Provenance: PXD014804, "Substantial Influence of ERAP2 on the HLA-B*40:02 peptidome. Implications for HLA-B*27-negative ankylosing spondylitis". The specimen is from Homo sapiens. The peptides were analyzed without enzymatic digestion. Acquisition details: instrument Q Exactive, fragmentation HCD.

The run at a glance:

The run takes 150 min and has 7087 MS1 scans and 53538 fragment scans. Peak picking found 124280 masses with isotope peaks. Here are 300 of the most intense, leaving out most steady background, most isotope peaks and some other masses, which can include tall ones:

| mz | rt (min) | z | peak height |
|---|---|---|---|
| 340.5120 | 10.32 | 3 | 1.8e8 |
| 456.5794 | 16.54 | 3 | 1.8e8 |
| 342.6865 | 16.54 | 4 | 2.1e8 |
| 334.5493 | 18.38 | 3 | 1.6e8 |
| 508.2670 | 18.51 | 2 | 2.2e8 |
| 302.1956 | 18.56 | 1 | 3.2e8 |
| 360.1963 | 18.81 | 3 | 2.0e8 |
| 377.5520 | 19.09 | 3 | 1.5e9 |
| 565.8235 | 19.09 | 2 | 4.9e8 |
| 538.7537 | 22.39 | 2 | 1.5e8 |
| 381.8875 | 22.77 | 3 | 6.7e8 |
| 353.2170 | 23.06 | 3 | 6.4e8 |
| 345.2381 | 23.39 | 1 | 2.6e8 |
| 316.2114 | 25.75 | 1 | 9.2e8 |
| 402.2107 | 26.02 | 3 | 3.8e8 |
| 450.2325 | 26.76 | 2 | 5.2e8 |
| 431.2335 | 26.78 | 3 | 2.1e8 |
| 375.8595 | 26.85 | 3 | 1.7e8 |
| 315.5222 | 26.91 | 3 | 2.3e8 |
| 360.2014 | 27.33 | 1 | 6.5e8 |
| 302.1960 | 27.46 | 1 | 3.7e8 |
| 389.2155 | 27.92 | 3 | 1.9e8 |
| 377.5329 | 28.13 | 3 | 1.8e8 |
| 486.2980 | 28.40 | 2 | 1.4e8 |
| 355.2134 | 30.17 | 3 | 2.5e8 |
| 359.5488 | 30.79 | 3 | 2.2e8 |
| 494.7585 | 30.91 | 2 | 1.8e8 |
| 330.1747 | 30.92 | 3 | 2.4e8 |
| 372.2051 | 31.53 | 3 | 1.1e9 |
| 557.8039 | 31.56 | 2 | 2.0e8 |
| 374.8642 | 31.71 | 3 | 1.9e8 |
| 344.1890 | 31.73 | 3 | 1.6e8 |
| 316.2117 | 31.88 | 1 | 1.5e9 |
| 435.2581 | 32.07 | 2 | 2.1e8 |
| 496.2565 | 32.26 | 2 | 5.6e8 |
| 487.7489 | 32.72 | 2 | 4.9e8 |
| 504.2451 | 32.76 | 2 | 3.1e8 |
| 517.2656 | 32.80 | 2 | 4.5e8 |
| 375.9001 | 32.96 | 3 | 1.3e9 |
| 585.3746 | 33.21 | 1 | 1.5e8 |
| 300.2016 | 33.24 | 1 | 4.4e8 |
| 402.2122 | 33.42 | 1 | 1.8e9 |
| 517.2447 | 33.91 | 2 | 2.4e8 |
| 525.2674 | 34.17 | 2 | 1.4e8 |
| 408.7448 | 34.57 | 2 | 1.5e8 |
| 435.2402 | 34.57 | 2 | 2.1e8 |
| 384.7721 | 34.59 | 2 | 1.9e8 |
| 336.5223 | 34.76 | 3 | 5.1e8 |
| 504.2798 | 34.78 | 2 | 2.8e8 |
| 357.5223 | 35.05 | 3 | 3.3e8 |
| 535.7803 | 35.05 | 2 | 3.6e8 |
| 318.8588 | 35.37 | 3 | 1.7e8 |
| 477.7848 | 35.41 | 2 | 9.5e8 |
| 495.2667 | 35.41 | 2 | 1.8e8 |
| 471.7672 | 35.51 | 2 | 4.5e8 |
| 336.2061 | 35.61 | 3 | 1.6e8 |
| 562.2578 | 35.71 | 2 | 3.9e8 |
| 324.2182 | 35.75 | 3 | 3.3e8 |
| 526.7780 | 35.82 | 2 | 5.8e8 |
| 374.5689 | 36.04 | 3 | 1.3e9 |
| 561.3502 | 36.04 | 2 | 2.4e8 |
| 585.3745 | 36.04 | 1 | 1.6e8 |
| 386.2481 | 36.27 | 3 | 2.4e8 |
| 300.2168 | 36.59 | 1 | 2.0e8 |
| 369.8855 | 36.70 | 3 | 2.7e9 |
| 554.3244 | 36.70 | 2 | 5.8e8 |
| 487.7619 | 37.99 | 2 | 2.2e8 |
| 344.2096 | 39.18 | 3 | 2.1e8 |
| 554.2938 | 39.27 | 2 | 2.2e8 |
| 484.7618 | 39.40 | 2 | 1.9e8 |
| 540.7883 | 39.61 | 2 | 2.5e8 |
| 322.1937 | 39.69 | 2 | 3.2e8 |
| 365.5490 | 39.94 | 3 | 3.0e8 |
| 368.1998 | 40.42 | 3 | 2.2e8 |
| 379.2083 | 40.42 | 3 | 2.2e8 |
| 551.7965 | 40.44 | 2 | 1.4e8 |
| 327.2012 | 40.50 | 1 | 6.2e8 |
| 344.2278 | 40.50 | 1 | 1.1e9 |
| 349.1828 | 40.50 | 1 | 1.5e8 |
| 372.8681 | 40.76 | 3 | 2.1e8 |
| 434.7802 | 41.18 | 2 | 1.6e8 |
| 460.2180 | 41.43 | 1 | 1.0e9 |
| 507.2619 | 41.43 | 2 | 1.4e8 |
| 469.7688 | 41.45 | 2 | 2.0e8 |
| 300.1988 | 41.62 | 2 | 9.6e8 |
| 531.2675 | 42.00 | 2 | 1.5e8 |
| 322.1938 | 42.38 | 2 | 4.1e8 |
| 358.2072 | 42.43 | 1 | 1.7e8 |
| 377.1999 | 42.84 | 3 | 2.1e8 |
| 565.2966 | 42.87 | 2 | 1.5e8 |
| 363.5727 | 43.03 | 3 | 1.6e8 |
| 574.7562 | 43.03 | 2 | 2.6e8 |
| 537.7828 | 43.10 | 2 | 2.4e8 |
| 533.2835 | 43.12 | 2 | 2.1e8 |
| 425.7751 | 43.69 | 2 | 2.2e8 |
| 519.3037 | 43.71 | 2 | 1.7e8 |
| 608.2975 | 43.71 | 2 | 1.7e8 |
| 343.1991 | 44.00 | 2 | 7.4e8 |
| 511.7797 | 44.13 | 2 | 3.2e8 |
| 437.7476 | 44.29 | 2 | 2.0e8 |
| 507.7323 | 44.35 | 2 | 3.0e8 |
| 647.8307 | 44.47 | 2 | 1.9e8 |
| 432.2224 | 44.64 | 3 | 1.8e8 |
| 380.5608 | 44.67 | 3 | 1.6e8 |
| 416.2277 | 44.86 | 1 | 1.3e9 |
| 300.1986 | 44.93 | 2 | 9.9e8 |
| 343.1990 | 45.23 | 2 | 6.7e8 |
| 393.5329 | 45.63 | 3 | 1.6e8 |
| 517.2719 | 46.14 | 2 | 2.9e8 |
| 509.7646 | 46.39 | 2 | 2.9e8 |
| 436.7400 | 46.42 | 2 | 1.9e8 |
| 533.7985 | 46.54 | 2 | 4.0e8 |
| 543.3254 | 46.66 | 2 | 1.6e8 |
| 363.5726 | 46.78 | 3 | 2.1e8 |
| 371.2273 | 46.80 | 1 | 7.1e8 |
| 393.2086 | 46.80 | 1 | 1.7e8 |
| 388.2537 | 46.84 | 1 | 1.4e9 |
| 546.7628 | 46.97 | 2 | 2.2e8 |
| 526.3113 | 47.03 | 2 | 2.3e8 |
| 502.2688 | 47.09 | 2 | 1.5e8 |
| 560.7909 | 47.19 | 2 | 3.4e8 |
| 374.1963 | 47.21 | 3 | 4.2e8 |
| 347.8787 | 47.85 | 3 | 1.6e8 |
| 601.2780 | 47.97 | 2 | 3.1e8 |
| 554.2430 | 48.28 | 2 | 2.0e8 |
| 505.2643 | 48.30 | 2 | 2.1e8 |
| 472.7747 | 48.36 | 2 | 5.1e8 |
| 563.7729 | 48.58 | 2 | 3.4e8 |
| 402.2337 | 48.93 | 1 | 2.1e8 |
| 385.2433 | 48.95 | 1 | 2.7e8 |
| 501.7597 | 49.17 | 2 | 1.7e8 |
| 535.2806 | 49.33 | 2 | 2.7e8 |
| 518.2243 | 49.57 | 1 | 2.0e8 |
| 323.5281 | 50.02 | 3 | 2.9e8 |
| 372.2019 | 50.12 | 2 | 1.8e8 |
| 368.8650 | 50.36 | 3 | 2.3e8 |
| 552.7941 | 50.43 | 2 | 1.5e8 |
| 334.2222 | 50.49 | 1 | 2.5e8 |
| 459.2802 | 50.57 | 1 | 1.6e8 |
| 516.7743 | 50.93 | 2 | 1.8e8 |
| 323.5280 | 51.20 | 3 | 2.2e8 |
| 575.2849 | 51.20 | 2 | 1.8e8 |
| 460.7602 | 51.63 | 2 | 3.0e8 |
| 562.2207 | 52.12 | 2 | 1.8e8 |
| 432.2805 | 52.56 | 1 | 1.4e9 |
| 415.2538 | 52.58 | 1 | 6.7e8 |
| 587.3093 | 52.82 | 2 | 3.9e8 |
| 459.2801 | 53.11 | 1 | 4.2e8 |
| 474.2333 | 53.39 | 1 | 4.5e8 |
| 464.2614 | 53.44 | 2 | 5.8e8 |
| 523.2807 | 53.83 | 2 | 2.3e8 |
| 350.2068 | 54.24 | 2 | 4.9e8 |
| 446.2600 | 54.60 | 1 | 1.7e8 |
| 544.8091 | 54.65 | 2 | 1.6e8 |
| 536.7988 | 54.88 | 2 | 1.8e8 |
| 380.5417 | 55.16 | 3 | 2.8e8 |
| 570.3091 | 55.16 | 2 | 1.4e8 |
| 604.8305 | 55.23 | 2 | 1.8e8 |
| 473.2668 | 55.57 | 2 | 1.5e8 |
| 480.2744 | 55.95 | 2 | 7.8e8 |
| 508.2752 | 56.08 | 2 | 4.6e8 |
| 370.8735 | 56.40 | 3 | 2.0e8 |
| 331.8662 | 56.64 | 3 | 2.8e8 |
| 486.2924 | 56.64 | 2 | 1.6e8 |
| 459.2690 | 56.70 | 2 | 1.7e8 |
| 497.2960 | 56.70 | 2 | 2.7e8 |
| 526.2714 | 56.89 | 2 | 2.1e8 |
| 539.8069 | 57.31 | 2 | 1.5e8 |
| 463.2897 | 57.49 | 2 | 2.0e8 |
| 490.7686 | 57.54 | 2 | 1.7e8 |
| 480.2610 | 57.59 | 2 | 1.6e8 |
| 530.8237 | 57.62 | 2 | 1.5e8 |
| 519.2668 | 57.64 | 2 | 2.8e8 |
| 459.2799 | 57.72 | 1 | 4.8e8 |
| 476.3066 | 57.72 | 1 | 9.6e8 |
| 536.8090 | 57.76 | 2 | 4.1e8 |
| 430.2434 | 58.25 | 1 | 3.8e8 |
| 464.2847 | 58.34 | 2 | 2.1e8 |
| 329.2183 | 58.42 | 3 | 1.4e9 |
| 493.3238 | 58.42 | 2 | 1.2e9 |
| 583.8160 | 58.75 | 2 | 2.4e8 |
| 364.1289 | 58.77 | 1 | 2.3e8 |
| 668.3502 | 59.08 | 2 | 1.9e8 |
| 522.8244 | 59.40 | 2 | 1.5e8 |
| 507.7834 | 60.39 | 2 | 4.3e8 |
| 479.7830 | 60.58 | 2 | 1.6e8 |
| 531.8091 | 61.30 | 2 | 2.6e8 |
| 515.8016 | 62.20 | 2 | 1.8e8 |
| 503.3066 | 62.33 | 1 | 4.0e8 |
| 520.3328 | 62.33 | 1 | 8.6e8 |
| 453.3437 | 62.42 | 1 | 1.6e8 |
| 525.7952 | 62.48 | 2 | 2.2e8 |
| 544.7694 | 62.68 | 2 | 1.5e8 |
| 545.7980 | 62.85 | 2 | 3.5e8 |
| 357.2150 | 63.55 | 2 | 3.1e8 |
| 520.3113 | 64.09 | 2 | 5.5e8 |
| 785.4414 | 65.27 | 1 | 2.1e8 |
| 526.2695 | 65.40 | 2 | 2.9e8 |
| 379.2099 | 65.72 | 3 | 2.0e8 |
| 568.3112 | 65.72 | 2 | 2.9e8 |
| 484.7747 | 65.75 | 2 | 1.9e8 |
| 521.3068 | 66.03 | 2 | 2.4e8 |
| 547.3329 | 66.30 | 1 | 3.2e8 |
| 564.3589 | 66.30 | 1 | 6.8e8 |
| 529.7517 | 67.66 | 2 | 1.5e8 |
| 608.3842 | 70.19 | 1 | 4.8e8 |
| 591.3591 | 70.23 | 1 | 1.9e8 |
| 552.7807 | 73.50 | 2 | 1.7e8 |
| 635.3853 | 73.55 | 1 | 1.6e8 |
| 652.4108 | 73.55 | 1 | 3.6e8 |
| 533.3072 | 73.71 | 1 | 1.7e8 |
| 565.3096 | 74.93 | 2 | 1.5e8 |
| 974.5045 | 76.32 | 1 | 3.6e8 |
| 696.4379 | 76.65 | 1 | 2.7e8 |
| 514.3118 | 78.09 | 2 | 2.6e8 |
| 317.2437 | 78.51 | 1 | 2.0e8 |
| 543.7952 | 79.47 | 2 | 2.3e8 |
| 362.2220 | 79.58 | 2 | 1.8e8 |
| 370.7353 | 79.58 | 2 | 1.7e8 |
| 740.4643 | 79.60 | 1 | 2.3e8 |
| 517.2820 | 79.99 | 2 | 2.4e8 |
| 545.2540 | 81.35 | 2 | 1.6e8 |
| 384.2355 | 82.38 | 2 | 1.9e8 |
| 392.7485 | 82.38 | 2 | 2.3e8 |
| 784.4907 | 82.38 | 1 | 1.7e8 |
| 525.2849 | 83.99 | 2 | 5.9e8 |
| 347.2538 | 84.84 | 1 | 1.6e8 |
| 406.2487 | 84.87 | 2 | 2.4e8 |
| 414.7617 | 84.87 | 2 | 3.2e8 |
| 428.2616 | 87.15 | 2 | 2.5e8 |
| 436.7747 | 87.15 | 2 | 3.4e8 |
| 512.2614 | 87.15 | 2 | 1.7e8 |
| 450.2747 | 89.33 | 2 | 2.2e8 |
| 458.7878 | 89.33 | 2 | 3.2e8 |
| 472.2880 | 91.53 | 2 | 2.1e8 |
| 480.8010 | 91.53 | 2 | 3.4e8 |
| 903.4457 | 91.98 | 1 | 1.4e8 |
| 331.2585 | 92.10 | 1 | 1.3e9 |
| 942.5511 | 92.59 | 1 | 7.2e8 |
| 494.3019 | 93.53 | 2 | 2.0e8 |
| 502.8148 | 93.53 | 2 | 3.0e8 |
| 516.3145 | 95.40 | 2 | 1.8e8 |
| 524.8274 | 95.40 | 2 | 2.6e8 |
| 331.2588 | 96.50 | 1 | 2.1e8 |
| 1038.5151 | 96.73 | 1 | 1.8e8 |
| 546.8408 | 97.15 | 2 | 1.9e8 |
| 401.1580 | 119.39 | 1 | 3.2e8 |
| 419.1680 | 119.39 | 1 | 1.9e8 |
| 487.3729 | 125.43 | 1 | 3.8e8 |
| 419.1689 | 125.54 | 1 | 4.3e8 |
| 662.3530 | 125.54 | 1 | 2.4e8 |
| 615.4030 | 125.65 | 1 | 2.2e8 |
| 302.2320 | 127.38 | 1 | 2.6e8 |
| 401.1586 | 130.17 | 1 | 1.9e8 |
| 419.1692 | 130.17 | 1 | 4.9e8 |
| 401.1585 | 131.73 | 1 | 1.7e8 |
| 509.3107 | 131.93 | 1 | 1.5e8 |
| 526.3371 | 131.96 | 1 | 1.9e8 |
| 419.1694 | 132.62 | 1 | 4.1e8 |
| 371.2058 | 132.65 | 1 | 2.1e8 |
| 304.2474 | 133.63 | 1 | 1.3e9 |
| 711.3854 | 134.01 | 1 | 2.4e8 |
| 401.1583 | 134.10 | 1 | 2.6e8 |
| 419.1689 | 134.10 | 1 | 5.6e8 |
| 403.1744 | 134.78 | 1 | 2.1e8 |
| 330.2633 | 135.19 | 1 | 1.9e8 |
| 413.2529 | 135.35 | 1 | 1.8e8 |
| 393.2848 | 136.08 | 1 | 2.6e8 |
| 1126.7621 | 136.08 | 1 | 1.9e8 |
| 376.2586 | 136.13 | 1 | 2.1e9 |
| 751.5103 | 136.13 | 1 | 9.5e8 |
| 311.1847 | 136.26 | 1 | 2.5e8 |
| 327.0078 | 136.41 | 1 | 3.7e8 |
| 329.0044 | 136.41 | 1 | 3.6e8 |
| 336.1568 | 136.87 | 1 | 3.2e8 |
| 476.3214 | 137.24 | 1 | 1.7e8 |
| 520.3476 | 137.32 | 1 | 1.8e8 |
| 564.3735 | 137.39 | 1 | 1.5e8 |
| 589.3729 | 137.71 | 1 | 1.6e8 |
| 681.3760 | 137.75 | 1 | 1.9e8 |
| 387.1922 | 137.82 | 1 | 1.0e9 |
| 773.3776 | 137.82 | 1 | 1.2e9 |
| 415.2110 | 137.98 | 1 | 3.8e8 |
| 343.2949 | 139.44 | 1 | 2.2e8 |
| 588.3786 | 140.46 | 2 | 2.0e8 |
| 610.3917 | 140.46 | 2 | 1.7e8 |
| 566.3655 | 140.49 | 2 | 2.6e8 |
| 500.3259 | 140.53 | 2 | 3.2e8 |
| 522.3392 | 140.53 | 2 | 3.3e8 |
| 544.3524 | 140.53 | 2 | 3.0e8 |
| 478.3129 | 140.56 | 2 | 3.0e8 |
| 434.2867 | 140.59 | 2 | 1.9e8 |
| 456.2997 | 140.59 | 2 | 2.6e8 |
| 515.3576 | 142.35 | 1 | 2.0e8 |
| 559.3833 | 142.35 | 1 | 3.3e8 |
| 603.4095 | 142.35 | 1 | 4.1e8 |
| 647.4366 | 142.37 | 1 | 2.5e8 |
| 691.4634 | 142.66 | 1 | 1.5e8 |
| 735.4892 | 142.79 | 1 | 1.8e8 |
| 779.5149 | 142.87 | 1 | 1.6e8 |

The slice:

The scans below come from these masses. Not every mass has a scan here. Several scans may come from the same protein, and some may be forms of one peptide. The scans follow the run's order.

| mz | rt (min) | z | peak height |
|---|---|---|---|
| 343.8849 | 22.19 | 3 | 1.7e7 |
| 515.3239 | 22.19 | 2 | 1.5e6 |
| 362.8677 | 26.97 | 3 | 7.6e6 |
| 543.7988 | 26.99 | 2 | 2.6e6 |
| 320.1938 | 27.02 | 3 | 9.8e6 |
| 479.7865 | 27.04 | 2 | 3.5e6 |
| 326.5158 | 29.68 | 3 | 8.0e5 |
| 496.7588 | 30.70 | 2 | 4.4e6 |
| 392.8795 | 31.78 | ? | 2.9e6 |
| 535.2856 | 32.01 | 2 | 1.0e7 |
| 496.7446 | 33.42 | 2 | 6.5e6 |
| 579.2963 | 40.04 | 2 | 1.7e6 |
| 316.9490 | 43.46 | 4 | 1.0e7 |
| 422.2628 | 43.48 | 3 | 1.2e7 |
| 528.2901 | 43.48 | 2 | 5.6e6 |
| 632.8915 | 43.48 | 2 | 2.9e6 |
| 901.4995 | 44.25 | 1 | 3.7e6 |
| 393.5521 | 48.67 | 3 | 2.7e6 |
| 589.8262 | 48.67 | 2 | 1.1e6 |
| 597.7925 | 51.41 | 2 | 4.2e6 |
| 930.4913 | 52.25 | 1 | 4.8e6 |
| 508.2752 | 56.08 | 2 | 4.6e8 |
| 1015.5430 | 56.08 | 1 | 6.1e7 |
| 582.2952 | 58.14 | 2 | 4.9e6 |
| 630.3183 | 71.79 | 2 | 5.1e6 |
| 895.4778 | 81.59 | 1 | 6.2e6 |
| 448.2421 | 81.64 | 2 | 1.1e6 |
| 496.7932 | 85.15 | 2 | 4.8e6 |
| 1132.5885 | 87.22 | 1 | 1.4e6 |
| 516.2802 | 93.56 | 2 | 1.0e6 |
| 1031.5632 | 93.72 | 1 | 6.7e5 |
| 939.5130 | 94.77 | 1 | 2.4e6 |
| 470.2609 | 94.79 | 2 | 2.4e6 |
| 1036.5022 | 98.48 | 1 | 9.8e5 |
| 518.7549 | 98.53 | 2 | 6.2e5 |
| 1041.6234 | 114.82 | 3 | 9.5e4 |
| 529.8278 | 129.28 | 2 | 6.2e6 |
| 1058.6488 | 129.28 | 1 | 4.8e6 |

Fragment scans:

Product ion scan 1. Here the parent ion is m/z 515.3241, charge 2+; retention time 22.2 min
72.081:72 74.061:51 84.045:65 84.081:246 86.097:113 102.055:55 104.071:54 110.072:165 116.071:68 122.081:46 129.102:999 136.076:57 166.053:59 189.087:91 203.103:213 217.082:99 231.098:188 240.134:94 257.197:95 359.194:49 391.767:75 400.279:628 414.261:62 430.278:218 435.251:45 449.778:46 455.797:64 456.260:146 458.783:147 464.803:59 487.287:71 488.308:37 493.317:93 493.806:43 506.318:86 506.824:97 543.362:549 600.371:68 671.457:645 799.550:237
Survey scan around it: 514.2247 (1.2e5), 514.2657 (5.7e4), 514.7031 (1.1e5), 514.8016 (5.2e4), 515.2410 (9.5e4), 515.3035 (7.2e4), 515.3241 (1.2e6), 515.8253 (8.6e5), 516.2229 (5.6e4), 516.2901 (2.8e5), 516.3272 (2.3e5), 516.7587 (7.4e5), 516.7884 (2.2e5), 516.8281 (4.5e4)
Assignment: TEKKIARAL
Posterior probability: 99%
Annotated peaks: 74.061 is a1; 84.045 is immonium E-H2O; 84.081 is immonium K-NH3; 86.097 is immonium L/I; 102.055 is immonium E; 203.103 is a2; 231.098 is b2; 257.197 is int KK; 359.194 is b3; 391.767 is y7-NH3²⁺; 400.279 is y7²⁺; 414.261 is b7²⁺; 430.278 is y4; 449.778 is b8²⁺; 455.797 is y8-H2O²⁺; 464.803 is y8²⁺; 487.287 is b4; 506.318 is precursor-H2O²⁺; 506.824 is precursor-H2O²⁺ M+1; 543.362 is y5; 600.371 is b5; 671.457 is y6; 799.550 is y7

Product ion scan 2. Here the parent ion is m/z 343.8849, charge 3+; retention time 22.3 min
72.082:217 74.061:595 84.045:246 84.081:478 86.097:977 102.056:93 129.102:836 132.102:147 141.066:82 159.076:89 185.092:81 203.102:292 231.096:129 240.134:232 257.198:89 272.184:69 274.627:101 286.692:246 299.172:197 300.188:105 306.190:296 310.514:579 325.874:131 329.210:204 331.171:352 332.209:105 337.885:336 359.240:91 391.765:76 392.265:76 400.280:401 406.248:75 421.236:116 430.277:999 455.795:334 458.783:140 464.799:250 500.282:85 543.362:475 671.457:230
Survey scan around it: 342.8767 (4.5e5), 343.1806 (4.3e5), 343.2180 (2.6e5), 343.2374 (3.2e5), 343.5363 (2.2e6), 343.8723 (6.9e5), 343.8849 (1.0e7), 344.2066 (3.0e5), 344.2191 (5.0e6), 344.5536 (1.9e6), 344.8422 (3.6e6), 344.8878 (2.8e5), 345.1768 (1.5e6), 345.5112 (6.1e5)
Same neutral mass as scan 1, at another charge and at about the same time. Shared peaks include that scan's b2, y4, y5, y6, y7²⁺ and y8²⁺.
Assignment: TEKKIARAL
Posterior probability: 99%
Annotated peaks: 74.061 is a1; 84.045 is immonium E-H2O; 84.081 is immonium K-NH3; 86.097 is immonium L/I; 102.056 is immonium E; 132.102 is y1; 203.102 is a2; 231.096 is b2; 257.198 is int KK; 272.184 is y5²⁺; 337.885 is precursor-H2O³⁺; 359.240 is y3; 391.765 is y7-NH3²⁺; 392.265 is y7-NH3²⁺ M+1; 400.280 is y7²⁺; 430.277 is y4; 455.795 is y8-H2O²⁺; 464.799 is y8²⁺; 543.362 is y5; 671.457 is y6

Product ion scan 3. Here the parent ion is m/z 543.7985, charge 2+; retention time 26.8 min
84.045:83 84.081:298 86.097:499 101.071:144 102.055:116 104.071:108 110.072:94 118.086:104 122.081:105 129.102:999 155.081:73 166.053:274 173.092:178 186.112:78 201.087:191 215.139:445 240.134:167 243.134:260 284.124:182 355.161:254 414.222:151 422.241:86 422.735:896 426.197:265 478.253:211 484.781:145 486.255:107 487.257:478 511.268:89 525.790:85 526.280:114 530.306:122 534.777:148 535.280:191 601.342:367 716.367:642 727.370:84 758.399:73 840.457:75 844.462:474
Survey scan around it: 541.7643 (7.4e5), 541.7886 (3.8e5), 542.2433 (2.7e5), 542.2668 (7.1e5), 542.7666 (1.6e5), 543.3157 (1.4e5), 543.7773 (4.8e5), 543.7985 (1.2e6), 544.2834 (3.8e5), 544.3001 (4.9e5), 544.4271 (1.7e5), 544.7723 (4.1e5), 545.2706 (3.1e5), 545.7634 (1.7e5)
Assignment: LEKDAQNRL
Posterior probability: 99%
Annotated peaks: 84.045 is immonium E-H2O; 84.081 is immonium K-NH3; 86.097 is immonium L/I; 101.071 is immonium Q; 102.055 is immonium E; 215.139 is a2; 243.134 is b2; 414.222 is y7-NH3²⁺; 422.735 is y7²⁺; 478.253 is b8²⁺; 486.255 is b4; 487.257 is y8²⁺; 530.306 is y4; 535.280 is precursor-NH3²⁺; 601.342 is y5; 716.367 is y6; 844.462 is y7

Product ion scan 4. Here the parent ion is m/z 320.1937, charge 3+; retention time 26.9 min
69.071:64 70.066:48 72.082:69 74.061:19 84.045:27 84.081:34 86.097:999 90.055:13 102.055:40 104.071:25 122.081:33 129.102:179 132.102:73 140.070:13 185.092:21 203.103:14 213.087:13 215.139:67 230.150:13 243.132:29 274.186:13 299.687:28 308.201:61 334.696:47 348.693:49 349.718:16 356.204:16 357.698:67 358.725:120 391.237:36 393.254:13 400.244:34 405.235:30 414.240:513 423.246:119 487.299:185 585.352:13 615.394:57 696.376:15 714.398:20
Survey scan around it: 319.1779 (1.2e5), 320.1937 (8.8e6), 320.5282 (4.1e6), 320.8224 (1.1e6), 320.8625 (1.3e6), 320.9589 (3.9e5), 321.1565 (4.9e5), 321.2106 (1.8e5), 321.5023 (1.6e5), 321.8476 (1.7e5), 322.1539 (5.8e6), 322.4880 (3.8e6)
Assignment: IETKGRAAL
Posterior probability: 99%
Annotated peaks: 74.061 is immonium T; 84.045 is immonium E-H2O; 84.081 is immonium K-NH3; 86.097 is immonium L/I; 102.055 is immonium E; 132.102 is y1; 215.139 is a2; 230.150 is int TK; 243.132 is b2; 299.687 is y6-NH3²⁺; 308.201 is y6²⁺; 349.718 is y7-H2O²⁺; 356.204 is int GRAA; 358.725 is y7²⁺; 405.235 is b8-H2O²⁺; 414.240 is b8²⁺; 423.246 is y8²⁺; 487.299 is y5; 615.394 is y6

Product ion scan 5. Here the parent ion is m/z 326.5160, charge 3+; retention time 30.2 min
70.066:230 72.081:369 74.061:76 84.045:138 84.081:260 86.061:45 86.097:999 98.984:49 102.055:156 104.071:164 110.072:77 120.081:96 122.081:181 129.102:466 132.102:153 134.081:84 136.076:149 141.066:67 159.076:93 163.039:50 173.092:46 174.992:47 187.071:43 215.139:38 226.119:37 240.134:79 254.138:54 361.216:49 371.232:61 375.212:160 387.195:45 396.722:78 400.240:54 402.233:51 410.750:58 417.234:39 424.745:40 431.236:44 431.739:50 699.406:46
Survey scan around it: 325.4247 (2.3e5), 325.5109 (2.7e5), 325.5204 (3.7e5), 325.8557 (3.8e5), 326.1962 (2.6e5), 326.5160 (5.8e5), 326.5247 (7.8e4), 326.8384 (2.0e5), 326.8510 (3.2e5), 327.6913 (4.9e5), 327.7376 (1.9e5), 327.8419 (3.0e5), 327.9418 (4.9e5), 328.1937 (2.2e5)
Assignment: KELEAKM[+15.9949]L
Posterior probability: 90%
Annotated peaks: 84.045 is immonium E-H2O; 84.081 is immonium K-NH3; 86.097 is immonium L/I; 102.055 is immonium E; 132.102 is y1; 215.139 is y2-CH4SO; 240.134 is b2-H2O; 371.232 is b3; 699.406 is b6

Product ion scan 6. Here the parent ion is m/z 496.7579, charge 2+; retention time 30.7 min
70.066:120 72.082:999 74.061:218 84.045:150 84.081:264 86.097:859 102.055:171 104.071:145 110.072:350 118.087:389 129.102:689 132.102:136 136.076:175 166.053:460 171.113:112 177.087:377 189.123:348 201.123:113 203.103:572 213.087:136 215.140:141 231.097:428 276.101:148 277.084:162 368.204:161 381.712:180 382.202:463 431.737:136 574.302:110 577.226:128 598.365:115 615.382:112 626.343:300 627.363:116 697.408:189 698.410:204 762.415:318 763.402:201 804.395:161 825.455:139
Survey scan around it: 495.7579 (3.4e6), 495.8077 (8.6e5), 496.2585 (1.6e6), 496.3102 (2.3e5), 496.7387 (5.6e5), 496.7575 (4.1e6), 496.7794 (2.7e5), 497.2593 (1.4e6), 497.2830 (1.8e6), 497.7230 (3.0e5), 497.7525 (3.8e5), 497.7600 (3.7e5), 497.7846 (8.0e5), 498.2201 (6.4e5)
Assignment: TEM[+15.9949]QAKVAV
Posterior probability: 99%
Annotated peaks: 72.082 is immonium V; 74.061 is a1; 84.045 is immonium E-H2O; 84.081 is immonium K-NH3; 102.055 is immonium E; 118.087 is y1; 171.113 is y2-H2O; 189.123 is y2; 203.103 is a2; 213.087 is b2-H2O; 231.097 is b2; 381.712 is y7²⁺; 577.226 is b5; 615.382 is y6; 762.415 is y7; 804.395 is b7

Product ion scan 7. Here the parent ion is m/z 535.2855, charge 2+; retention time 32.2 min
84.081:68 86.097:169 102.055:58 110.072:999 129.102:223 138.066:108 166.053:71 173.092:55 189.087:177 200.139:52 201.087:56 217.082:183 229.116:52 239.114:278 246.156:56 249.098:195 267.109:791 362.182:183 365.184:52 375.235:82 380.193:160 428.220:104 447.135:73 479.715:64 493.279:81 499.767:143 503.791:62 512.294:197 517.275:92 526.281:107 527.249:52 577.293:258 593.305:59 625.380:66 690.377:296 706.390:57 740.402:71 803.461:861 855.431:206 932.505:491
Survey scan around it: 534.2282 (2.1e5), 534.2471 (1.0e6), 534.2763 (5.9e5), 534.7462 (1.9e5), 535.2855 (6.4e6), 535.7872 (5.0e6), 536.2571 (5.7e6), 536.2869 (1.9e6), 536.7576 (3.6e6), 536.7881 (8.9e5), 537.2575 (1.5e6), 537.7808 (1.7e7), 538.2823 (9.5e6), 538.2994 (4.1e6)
Assignment: HELITTERA
Posterior probability: 99%
Annotated peaks: 86.097 is immonium L/I; 102.055 is immonium E; 110.072 is immonium H; 239.114 is a2; 246.156 is y2; 249.098 is b2-H2O; 267.109 is b2; 362.182 is b3-H2O; 380.193 is b3; 493.279 is b4; 526.281 is precursor-H2O²⁺; 577.293 is y5; 690.377 is y6; 803.461 is y7; 932.505 is y8

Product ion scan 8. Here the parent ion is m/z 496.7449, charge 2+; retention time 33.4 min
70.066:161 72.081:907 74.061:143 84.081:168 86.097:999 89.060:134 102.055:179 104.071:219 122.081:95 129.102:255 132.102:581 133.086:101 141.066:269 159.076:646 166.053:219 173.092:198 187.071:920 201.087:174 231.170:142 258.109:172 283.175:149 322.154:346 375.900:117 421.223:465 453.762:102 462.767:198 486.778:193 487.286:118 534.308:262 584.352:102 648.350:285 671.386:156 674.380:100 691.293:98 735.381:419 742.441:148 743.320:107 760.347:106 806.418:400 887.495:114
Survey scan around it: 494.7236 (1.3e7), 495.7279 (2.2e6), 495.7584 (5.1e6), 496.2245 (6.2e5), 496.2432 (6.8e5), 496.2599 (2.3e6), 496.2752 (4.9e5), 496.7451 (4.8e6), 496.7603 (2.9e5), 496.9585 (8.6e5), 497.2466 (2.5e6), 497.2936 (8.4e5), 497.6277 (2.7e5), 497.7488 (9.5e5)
Assignment: GEASNLVRM[+15.9949]
Posterior probability: 99%
Annotated peaks: 72.081 is immonium V; 86.097 is immonium L/I; 102.055 is immonium E; 159.076 is a2; 166.053 is y1; 173.092 is int EA-CO; 187.071 is b2; 201.087 is int EA; 258.109 is b3; 322.154 is y2; 421.223 is y3; 534.308 is y4; 584.352 is y5-CH4SO; 648.350 is y5; 671.386 is y6-CH4SO; 735.381 is y6; 806.418 is y7

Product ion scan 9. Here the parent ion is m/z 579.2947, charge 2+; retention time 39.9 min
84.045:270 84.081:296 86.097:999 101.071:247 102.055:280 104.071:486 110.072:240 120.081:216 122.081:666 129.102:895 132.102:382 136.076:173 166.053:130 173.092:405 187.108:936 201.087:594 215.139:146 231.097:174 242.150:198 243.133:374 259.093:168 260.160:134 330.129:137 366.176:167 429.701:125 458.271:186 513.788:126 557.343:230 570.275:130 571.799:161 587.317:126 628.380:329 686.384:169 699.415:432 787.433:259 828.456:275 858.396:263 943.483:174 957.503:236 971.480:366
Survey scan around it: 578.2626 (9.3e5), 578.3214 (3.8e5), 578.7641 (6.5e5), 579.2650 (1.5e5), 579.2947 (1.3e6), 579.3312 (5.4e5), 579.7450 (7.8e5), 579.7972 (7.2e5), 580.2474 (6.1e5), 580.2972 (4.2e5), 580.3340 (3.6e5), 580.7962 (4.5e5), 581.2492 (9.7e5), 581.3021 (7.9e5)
Assignment: AEEEAATRIPA
Posterior probability: 99%
Annotated peaks: 84.045 is immonium E-H2O; 86.097 is immonium L/I; 102.055 is immonium E; 173.092 is a2; 187.108 is y2; 201.087 is b2; 231.097 is int EE-CO; 259.093 is int EE; 330.129 is b3; 429.701 is b8²⁺; 557.343 is y5; 628.380 is y6; 699.415 is y7; 828.456 is y8; 858.396 is b8; 943.483 is a9; 957.503 is y9; 971.480 is b9

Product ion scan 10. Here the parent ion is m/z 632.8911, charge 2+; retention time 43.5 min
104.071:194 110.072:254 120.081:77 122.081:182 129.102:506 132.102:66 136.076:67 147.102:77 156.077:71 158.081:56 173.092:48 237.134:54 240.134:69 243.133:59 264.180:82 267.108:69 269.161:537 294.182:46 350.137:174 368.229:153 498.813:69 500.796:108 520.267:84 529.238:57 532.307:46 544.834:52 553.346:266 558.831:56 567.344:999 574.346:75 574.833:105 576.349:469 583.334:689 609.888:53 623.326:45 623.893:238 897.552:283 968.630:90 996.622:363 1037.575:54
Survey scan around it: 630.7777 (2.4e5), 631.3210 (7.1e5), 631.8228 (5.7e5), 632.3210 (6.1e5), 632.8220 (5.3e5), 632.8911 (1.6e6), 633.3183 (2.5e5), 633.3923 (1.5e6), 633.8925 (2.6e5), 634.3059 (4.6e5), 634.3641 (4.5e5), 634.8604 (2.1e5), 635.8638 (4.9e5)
Assignment: REKKILEVHI
Posterior probability: 90%
Annotated peaks: 110.072 is immonium H; 132.102 is y1; 237.134 is int VH; 243.133 is int LE; 269.161 is y2; 368.229 is y3; 498.813 is b8²⁺; 558.831 is b9-NH3²⁺; 567.344 is b9²⁺; 897.552 is b7; 968.630 is a8; 996.622 is b8

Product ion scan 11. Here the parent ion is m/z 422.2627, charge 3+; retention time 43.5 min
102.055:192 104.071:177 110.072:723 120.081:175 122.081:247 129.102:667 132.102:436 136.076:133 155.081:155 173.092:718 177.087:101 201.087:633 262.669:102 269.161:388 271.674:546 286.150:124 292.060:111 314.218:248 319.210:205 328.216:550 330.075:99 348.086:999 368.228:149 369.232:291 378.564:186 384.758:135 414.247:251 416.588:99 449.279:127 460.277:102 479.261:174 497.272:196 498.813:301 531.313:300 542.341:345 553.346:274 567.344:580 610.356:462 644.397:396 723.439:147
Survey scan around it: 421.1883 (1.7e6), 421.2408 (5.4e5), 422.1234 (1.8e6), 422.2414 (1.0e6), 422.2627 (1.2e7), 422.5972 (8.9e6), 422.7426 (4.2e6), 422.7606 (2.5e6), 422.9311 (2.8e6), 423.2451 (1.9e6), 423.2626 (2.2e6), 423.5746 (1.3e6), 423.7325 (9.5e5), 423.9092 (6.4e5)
The same neutral mass as scan 10, at another charge and at about the same time. The peaks in common include scan 10's b8²⁺, b9²⁺, y1, y2 and y3.
Assignment: REKKILEVHI
Posterior probability: 99%
Annotated peaks: 102.055 is immonium E; 110.072 is immonium H; 132.102 is y1; 262.669 is b4-H2O²⁺; 269.161 is y2; 271.674 is b4²⁺; 286.150 is b2; 319.210 is b5-H2O²⁺; 328.216 is b5²⁺; 368.228 is y3; 384.758 is b6²⁺; 414.247 is b3; 416.588 is precursor-NH3³⁺; 449.279 is b7²⁺; 479.261 is y4-H2O; 497.272 is y4; 498.813 is b8²⁺; 542.341 is b4; 567.344 is b9²⁺; 610.356 is y5; 723.439 is y6

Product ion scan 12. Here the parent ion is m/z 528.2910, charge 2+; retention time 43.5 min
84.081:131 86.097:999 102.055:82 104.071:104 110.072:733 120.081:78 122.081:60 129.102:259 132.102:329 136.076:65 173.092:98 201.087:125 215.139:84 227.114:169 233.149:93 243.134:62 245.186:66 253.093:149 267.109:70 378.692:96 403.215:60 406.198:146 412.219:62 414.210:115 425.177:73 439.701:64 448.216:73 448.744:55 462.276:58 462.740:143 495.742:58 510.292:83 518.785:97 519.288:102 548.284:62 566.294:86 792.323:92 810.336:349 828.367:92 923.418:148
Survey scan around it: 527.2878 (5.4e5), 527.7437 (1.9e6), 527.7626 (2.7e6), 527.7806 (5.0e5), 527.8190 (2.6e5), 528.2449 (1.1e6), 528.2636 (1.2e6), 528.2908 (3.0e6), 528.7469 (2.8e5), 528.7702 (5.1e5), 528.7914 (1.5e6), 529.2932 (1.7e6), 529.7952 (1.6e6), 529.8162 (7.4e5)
Assignment: HDLTVKETI
Posterior probability: 99%
Annotated peaks: 84.081 is immonium K-NH3; 86.097 is immonium L/I; 102.055 is immonium E; 110.072 is immonium H; 132.102 is y1; 215.139 is y2-H2O; 233.149 is y2; 253.093 is b2; 403.215 is b7-H2O²⁺; 412.219 is b7²⁺; 462.740 is b8²⁺; 519.288 is precursor-H2O²⁺; 548.284 is b5-H2O; 566.294 is b5

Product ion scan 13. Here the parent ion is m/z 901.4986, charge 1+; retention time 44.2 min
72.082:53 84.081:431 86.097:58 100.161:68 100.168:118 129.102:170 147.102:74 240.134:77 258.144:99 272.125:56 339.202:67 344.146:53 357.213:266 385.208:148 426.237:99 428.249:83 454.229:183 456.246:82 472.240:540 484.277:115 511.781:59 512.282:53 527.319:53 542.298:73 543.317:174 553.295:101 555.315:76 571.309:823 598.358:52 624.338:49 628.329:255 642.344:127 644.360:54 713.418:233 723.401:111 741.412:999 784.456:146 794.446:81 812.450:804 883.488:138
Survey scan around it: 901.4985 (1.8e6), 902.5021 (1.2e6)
Assignment: KEVDVGLAA
Posterior probability: 99%
Annotated peaks: 72.082 is immonium V; 84.081 is immonium K-NH3; 86.097 is immonium L/I; 258.144 is b2; 272.125 is int DVG; 344.146 is int EVD; 357.213 is b3; 385.208 is int DVGL; 454.229 is b4-H2O; 472.240 is b4; 553.295 is b5-H2O; 571.309 is b5; 628.329 is b6; 644.360 is y7; 713.418 is a7; 723.401 is b7-H2O; 741.412 is b7; 784.456 is a8; 794.446 is b8-H2O; 812.450 is b8; 883.488 is precursor-H2O

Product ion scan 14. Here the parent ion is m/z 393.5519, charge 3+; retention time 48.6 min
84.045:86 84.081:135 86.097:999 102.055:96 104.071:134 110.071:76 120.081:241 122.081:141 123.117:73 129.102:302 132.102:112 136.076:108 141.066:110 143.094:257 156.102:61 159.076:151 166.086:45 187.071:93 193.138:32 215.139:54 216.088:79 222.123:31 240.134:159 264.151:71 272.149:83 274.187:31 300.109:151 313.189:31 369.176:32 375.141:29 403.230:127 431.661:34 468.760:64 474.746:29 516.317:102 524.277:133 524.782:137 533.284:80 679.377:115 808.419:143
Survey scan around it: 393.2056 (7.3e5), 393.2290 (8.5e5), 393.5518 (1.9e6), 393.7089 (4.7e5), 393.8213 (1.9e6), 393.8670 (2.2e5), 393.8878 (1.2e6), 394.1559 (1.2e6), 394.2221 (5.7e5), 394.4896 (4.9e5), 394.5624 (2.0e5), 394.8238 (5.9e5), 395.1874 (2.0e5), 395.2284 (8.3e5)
Assignment: IEKEYLERV
Posterior probability: 99%
Annotated peaks: 84.045 is immonium E-H2O; 84.081 is immonium K-NH3; 86.097 is immonium L/I; 102.055 is immonium E; 136.076 is immonium Y; 215.139 is a2; 274.187 is y2; 403.230 is y3; 468.760 is y7²⁺; 516.317 is y4; 524.277 is y8-H2O²⁺; 524.782 is y8-H2O²⁺ M+1; 533.284 is y8²⁺; 679.377 is y5; 808.419 is y6

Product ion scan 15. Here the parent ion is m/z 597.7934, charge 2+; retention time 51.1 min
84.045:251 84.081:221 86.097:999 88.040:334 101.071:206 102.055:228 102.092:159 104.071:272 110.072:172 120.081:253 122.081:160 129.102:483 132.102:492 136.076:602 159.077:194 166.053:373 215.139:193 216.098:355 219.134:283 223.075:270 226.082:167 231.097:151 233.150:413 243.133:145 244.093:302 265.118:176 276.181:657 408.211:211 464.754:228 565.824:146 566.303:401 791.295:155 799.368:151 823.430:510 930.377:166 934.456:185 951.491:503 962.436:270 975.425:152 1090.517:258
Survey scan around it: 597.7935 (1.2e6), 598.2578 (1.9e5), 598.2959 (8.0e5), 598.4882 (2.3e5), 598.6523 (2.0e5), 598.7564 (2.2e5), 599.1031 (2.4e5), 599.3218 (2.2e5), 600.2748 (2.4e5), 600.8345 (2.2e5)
Assignment: NEQGDRVYTL
Posterior probability: 99%
Annotated peaks: 84.045 is immonium E-H2O; 86.097 is immonium L/I; 88.040 is immonium D; 101.071 is immonium Q; 102.055 is immonium E; 132.102 is y1; 136.076 is immonium Y; 215.139 is y2-H2O; 216.098 is a2; 226.082 is b2-H2O; 233.150 is y2; 244.093 is b2; 265.118 is int YT; 799.368 is b7; 823.430 is y7; 934.456 is y8-NH3; 951.491 is y8; 962.436 is b8

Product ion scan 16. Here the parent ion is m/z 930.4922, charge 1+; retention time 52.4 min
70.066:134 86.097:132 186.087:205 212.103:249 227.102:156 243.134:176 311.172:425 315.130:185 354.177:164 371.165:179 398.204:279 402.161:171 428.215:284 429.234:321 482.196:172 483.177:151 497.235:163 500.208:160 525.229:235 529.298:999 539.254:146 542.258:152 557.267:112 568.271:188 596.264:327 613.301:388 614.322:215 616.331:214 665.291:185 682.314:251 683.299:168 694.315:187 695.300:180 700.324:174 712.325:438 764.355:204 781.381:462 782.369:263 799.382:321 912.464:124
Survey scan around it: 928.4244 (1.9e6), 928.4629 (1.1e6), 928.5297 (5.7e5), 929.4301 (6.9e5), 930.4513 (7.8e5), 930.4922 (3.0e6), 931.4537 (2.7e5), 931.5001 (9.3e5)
Assignment: LEGQNASVL
Posterior probability: 99%
Annotated peaks: 86.097 is immonium L/I; 243.134 is b2; 371.165 is int GQNA; 428.215 is b4; 525.229 is b5-NH3; 542.258 is b5; 596.264 is b6-NH3; 613.301 is b6; 614.322 is y6-NH3; 682.314 is b7-H2O; 683.299 is b7-NH3; 700.324 is b7; 781.381 is b8-H2O; 782.369 is b8-NH3; 799.382 is b8
Apparently also in the isolation window: GEQSPNVSL (1+), giving 315.130 is b3; 402.161 is b4; 529.298 is y5; 616.331 is y6; 712.325 is b7

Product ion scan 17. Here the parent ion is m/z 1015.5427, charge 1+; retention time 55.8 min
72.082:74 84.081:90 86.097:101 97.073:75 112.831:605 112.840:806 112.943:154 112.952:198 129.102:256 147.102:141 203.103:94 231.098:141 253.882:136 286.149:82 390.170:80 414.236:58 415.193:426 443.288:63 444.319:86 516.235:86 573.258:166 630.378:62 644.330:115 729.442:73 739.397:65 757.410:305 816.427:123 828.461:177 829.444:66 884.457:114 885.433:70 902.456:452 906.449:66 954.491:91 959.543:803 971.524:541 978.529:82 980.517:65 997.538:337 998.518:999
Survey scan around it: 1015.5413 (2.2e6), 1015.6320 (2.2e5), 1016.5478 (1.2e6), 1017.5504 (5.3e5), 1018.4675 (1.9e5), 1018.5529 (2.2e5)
Assignment: REEGTPLTL
Posterior probability: 98%
Annotated peaks: 86.097 is immonium L/I; 286.149 is b2; 415.193 is b3; 443.288 is y4; 573.258 is b5; 884.457 is b8; 997.538 is precursor-H2O; 998.518 is precursor-NH3

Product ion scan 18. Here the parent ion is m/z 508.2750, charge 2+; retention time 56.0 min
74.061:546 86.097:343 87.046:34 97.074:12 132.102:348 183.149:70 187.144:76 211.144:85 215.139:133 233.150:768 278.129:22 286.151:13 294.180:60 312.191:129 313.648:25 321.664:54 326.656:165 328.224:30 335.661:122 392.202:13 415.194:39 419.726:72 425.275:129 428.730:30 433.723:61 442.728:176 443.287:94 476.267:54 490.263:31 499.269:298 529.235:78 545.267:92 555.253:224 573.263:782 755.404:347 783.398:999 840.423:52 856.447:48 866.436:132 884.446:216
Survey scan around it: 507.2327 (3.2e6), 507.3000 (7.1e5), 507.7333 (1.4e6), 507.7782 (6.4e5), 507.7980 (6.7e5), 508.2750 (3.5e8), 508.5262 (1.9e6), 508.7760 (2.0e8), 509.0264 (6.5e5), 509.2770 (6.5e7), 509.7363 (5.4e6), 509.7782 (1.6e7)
The same neutral mass as scan 17, in a different charge state and at about the same time. Recurring here: scan 17's b2, b3, b5, b8 and y4.
Assignment: REEGTPLTL
Posterior probability: 99%
Annotated peaks: 74.061 is immonium T; 86.097 is immonium L/I; 132.102 is y1; 183.149 is int PL-CO; 211.144 is int PL; 215.139 is y2-H2O; 233.150 is y2; 278.129 is b5-H2O²⁺; 286.151 is b2; 294.180 is int TPL-H2O; 312.191 is int TPL; 326.656 is b6-H2O²⁺; 328.224 is y3-H2O; 335.661 is b6²⁺; 392.202 is b7²⁺; 415.194 is b3; 425.275 is y4-H2O; 433.723 is b8-H2O²⁺; 442.728 is b8²⁺; 443.287 is y4; 499.269 is precursor-H2O²⁺; 545.267 is a5; 555.253 is b5-H2O; 573.263 is b5; 755.404 is a7; 783.398 is b7; 856.447 is a8; 866.436 is b8-H2O; 884.446 is b8

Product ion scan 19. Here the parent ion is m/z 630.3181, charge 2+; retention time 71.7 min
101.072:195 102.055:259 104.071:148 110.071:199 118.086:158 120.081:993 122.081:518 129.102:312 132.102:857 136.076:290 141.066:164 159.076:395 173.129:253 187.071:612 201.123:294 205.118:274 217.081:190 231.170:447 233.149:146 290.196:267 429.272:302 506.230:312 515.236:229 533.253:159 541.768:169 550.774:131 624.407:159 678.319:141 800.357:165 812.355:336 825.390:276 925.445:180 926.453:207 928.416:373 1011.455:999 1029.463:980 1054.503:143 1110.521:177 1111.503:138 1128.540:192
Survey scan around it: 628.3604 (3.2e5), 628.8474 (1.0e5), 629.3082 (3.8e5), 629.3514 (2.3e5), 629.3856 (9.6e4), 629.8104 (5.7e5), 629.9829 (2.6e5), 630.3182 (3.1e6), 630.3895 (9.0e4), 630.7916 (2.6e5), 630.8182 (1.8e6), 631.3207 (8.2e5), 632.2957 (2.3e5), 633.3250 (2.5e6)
Assignment: GEFSLHEQTVL
Posterior probability: 99%
Annotated peaks: 101.072 is immonium Q; 102.055 is immonium E; 110.071 is immonium H; 120.081 is immonium F; 132.102 is y1; 159.076 is a2; 173.129 is int SL-CO; 187.071 is b2; 201.123 is int SL; 231.170 is y2; 506.230 is b9-H2O²⁺; 515.236 is b9²⁺; 800.357 is b7; 928.416 is b8; 1011.455 is b9-H2O; 1029.463 is b9; 1110.521 is b10-H2O; 1111.503 is b10-NH3; 1128.540 is b10

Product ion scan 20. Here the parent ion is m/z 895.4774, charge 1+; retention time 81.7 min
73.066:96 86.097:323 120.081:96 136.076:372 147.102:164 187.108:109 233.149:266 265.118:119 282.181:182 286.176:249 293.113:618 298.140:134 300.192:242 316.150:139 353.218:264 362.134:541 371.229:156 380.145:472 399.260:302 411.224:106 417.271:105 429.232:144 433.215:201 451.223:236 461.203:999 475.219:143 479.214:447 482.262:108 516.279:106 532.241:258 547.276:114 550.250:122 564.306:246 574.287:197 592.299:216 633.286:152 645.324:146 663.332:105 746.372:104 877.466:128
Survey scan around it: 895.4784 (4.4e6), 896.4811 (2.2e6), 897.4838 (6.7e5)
Assignment: YESVIATL
Posterior probability: 99%
Annotated peaks: 86.097 is immonium L/I; 136.076 is immonium Y; 187.108 is int SV; 233.149 is y2; 265.118 is a2; 282.181 is int SVI-H2O; 286.176 is y3-H2O; 293.113 is b2; 298.140 is int ESV-H2O; 300.192 is int SVI; 316.150 is int ESV; 371.229 is int SVIA; 380.145 is b3; 399.260 is y4-H2O; 417.271 is y4; 429.232 is int ESVI; 461.203 is b4-H2O; 479.214 is b4; 564.306 is a5; 574.287 is b5-H2O; 592.299 is b5; 645.324 is b6-H2O; 663.332 is b6; 746.372 is b7-H2O; 877.466 is precursor-H2O

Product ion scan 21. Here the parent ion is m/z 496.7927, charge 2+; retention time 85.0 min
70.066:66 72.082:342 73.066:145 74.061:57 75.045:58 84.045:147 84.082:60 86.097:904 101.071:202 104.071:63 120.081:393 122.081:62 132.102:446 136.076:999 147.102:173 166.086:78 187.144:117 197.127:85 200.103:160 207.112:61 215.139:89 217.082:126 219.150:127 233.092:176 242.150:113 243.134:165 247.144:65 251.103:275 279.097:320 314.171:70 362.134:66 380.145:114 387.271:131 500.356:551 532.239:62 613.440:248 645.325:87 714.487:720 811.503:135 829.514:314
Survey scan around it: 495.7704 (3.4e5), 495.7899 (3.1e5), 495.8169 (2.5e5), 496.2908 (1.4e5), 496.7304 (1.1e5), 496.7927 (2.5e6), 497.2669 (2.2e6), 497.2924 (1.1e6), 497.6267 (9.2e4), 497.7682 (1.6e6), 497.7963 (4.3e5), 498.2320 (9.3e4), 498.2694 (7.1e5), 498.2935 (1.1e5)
Assignment: YDTILRVL
Posterior probability: 99%
Annotated peaks: 72.082 is immonium V; 74.061 is immonium T; 86.097 is immonium L/I; 132.102 is y1; 136.076 is immonium Y; 187.144 is int TI-CO; 197.127 is int TI-H2O; 215.139 is int TI; 217.082 is int DT; 251.103 is a2; 279.097 is b2; 362.134 is b3-H2O; 380.145 is b3; 387.271 is y3; 500.356 is y4; 613.440 is y5; 714.487 is y6; 811.503 is y7-H2O; 829.514 is y7

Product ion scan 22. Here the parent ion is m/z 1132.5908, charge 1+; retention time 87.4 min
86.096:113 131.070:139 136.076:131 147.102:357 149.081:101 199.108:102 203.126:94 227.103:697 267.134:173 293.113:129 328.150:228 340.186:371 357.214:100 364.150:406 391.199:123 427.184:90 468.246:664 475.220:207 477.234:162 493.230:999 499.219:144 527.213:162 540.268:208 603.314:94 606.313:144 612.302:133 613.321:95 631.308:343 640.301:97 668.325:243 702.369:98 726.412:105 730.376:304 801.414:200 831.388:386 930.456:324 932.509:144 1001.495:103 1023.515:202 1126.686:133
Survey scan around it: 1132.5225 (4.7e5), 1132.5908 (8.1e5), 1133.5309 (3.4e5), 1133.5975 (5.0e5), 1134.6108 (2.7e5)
Assignment: AEPELQYVAL
Posterior probability: 99%
Annotated peaks: 86.096 is immonium L/I; 136.076 is immonium Y; 427.184 is b4; 540.268 is b5; 668.325 is b6; 831.388 is b7; 930.456 is b8; 932.509 is y8; 1001.495 is b9
Apparently also in the isolation window: YEAYLPETF (1+), giving 267.134 is y2; 293.113 is b2; 364.150 is b3; 493.230 is y4; 527.213 is b4; 606.313 is y5; 640.301 is b5

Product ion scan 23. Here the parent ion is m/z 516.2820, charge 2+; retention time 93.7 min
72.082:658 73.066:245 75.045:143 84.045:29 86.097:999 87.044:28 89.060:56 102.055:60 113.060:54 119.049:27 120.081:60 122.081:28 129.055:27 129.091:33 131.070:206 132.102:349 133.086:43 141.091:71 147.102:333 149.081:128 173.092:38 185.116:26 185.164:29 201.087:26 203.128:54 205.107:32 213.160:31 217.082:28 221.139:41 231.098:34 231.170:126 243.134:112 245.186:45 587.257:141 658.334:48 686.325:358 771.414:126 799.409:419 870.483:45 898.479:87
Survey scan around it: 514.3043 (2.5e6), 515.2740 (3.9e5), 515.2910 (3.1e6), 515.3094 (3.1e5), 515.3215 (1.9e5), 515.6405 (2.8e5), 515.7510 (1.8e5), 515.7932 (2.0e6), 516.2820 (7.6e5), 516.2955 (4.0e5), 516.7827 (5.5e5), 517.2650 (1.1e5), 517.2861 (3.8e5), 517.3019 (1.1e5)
Assignment: TDEKALIEI
Posterior probability: 50%
Next best: TEVAGSLLEL (10%); something else (40%)
More than one sequence is compatible with the scan.
Annotated peaks, assuming the first: 84.045 is immonium E-H2O; 86.097 is immonium L/I; 102.055 is immonium E; 132.102 is y1; 217.082 is b2; 243.134 is y2-H2O; 658.334 is b6; 771.414 is b7

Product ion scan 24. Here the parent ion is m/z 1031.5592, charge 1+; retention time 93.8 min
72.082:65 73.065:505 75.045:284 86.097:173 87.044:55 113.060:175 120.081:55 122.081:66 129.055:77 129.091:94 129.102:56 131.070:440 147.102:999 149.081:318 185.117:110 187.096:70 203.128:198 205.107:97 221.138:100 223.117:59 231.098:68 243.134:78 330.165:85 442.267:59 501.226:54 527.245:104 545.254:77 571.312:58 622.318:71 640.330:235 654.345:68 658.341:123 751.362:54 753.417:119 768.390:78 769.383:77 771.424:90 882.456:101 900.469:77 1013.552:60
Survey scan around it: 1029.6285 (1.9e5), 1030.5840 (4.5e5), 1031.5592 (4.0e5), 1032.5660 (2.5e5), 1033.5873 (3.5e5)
Assignment: TEVAGSLLEL
Posterior probability: 99%
Annotated peaks: 72.082 is immonium V; 86.097 is immonium L/I; 231.098 is b2; 243.134 is y2-H2O; 330.165 is b3; 527.245 is b6-H2O; 545.254 is b6; 640.330 is b7-H2O; 658.341 is b7; 753.417 is b8-H2O; 771.424 is b8; 882.456 is b9-H2O; 900.469 is b9; 1013.552 is precursor-H2O

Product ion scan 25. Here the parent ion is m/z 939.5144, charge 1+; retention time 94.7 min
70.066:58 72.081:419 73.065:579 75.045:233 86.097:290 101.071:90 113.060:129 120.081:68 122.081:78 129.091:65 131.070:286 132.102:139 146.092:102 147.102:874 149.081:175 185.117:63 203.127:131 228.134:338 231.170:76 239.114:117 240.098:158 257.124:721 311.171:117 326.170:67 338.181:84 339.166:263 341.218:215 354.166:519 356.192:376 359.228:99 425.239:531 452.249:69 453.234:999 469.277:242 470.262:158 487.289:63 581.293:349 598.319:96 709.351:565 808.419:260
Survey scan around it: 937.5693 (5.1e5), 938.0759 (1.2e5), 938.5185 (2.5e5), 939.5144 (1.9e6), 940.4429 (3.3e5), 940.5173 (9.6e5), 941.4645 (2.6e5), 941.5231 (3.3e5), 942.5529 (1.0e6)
Assignment: [-17.0265]-QELVQQVL
Posterior probability: 99%
Annotated peaks: 72.081 is immonium V; 86.097 is immonium L/I; 101.071 is immonium Q; 132.102 is y1; 231.170 is y2; 326.170 is a3; 341.218 is y3-H2O; 354.166 is b3; 356.192 is int VQQ; 359.228 is y3; 425.239 is a4; 453.234 is b4; 469.277 is y4-H2O; 470.262 is y4-NH3; 487.289 is y4; 581.293 is b5; 709.351 is b6; 808.419 is b7

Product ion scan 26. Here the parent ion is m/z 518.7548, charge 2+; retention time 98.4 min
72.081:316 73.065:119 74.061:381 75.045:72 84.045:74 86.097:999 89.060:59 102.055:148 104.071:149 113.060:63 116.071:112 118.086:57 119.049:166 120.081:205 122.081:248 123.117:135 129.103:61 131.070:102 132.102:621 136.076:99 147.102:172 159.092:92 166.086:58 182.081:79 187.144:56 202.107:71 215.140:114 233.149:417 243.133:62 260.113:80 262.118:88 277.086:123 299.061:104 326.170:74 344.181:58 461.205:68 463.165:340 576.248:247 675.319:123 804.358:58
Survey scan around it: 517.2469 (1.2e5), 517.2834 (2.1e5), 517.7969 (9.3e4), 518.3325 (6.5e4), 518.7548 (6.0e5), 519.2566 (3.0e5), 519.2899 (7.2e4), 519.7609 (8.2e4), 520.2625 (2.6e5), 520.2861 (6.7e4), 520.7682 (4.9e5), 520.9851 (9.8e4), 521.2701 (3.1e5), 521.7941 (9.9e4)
Assignment: M[+15.9949]EWLVETL
Posterior probability: 99%
Annotated peaks: 72.081 is immonium V; 74.061 is immonium T; 84.045 is immonium E-H2O; 86.097 is immonium L/I; 102.055 is immonium E; 132.102 is y1; 159.092 is immonium W; 215.140 is y2-H2O; 233.149 is y2; 277.086 is b2; 344.181 is y3-H2O; 463.165 is b3; 576.248 is b4; 675.319 is b5; 804.358 is b6

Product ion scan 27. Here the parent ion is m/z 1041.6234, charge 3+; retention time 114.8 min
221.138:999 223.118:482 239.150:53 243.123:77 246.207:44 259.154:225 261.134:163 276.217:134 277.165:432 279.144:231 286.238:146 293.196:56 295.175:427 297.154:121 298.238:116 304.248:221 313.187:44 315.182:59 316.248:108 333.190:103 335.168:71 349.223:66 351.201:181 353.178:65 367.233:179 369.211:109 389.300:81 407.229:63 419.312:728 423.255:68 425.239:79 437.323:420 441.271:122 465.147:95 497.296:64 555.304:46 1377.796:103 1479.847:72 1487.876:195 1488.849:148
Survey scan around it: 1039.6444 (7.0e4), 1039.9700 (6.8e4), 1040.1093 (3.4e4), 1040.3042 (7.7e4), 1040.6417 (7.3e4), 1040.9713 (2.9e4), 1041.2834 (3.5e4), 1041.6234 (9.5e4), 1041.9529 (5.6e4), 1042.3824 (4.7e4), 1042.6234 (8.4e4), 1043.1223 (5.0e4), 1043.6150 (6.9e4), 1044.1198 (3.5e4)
Assignment: unidentified

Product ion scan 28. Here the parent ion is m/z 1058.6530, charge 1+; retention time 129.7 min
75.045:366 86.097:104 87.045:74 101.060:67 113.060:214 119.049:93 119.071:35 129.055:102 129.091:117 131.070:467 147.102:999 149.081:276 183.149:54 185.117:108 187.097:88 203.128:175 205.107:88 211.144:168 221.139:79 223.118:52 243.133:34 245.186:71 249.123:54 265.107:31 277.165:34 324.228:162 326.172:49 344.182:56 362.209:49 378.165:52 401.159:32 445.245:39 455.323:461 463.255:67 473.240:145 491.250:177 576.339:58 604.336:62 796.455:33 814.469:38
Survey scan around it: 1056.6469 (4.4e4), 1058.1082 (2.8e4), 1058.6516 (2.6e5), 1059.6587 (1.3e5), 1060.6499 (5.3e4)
Assignment: IETFIPLLL
Posterior probability: 99%
Annotated peaks: 86.097 is immonium L/I; 243.133 is b2; 245.186 is y2; 324.228 is int IPL; 344.182 is b3; 362.209 is int TFI; 378.165 is int ETF; 455.323 is y4; 463.255 is a4; 473.240 is b4-H2O; 491.250 is b4; 576.339 is a5; 604.336 is b5; 796.455 is b7-H2O; 814.469 is b7

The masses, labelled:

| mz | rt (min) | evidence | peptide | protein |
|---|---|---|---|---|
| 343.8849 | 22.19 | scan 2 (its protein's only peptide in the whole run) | TEKKIARAL | RPAP3 (rests on one peptide) |
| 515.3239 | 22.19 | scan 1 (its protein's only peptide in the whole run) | TEKKIARAL | RPAP3 (rests on one peptide) |
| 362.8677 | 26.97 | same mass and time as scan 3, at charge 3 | LEKDAQNRL | QRICH1 |
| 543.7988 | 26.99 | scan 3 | LEKDAQNRL | QRICH1 |
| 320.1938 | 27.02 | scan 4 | IETKGRAAL | NOP14 |
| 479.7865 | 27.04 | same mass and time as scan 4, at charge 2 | IETKGRAAL | NOP14 |
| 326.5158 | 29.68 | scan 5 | KELEAKM[+15.9949]L | KIF22 |
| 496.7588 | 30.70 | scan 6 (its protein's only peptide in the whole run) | TEM[+15.9949]QAKVAV | LPXN (rests on one peptide) |
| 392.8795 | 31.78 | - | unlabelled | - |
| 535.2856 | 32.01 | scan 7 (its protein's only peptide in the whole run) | HELITTERA | CBFA2T3 (rests on one peptide) |
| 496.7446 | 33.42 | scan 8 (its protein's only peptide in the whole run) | GEASNLVRM[+15.9949] | MAST2 (rests on one peptide) |
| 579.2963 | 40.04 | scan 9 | AEEEAATRIPA | DYNC1I2 |
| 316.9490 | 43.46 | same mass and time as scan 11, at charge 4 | REKKILEVHI | DNAJA1 |
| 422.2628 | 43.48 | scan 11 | REKKILEVHI | DNAJA1 |
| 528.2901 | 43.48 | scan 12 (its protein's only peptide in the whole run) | HDLTVKETI | WDTC1 (rests on one peptide) |
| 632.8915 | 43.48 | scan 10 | REKKILEVHI | DNAJA1 |
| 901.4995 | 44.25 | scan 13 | KEVDVGLAA | ECH1 |
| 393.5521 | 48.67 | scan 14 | IEKEYLERV | CUL1 |
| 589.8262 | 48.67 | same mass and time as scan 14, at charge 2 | IEKEYLERV | CUL1 |
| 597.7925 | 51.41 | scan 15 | NEQGDRVYTL | NOP10 |
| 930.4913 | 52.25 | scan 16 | LEGQNASVL | KIF22 |
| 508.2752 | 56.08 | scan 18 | REEGTPLTL | NOC2L |
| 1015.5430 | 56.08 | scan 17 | REEGTPLTL | NOC2L |
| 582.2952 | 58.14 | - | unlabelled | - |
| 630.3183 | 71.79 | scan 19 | GEFSLHEQTVL | AQR |
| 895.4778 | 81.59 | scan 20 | YESVIATL | AP1B1 |
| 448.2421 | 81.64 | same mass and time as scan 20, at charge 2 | YESVIATL | AP1B1 |
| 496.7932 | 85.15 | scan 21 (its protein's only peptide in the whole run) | YDTILRVL | GUCY1B1 (rests on one peptide) |
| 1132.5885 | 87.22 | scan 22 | AEPELQYVAL | AP1B1 |
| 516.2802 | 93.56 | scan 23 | TDEKALIEI (uncertain) | - |
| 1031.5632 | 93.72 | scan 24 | TEVAGSLLEL | QRICH1 |
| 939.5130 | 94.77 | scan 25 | [-17.0265]-QELVQQVL | AP1B1 (or a close relative) |
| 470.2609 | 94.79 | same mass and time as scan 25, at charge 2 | [-17.0265]-QELVQQVL | AP1B1 (or a close relative) |
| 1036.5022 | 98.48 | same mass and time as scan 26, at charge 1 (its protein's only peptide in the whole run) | M[+15.9949]EWLVETL | ARL1 (rests on one peptide) |
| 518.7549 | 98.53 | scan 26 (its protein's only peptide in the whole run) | M[+15.9949]EWLVETL | ARL1 (rests on one peptide) |
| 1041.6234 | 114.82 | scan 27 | unlabelled | - |
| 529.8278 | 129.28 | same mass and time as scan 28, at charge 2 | IETFIPLLL | AQR |
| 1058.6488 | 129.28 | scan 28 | IETFIPLLL | AQR |

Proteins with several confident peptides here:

- Scans 3 and 24: 2 peptides of Transcriptional regulator QRICH1 (QRICH1, Q2TAL8). These scans cover residues 67-76 and 493-501 of its 776 residues.
- Scans 5 and 16: 2 peptides of Kinesin-like protein KIF22 (KIF22, Q14807). These scans cover residues 116-124 and 490-497 of its 665 residues.
- Scans 19 and 28: 2 peptides of RNA helicase aquarius (AQR, O60306). These scans cover residues 136-146 and 1070-1078 of its 1485 residues.
- Scans 20, 22 and 25: 3 peptides of AP-1 complex subunit beta-1 (AP1B1, Q10567). These scans cover residues 294-303, 425-432 and 500-507 of its 949 residues. 1 of the peptides could also come from a close relative.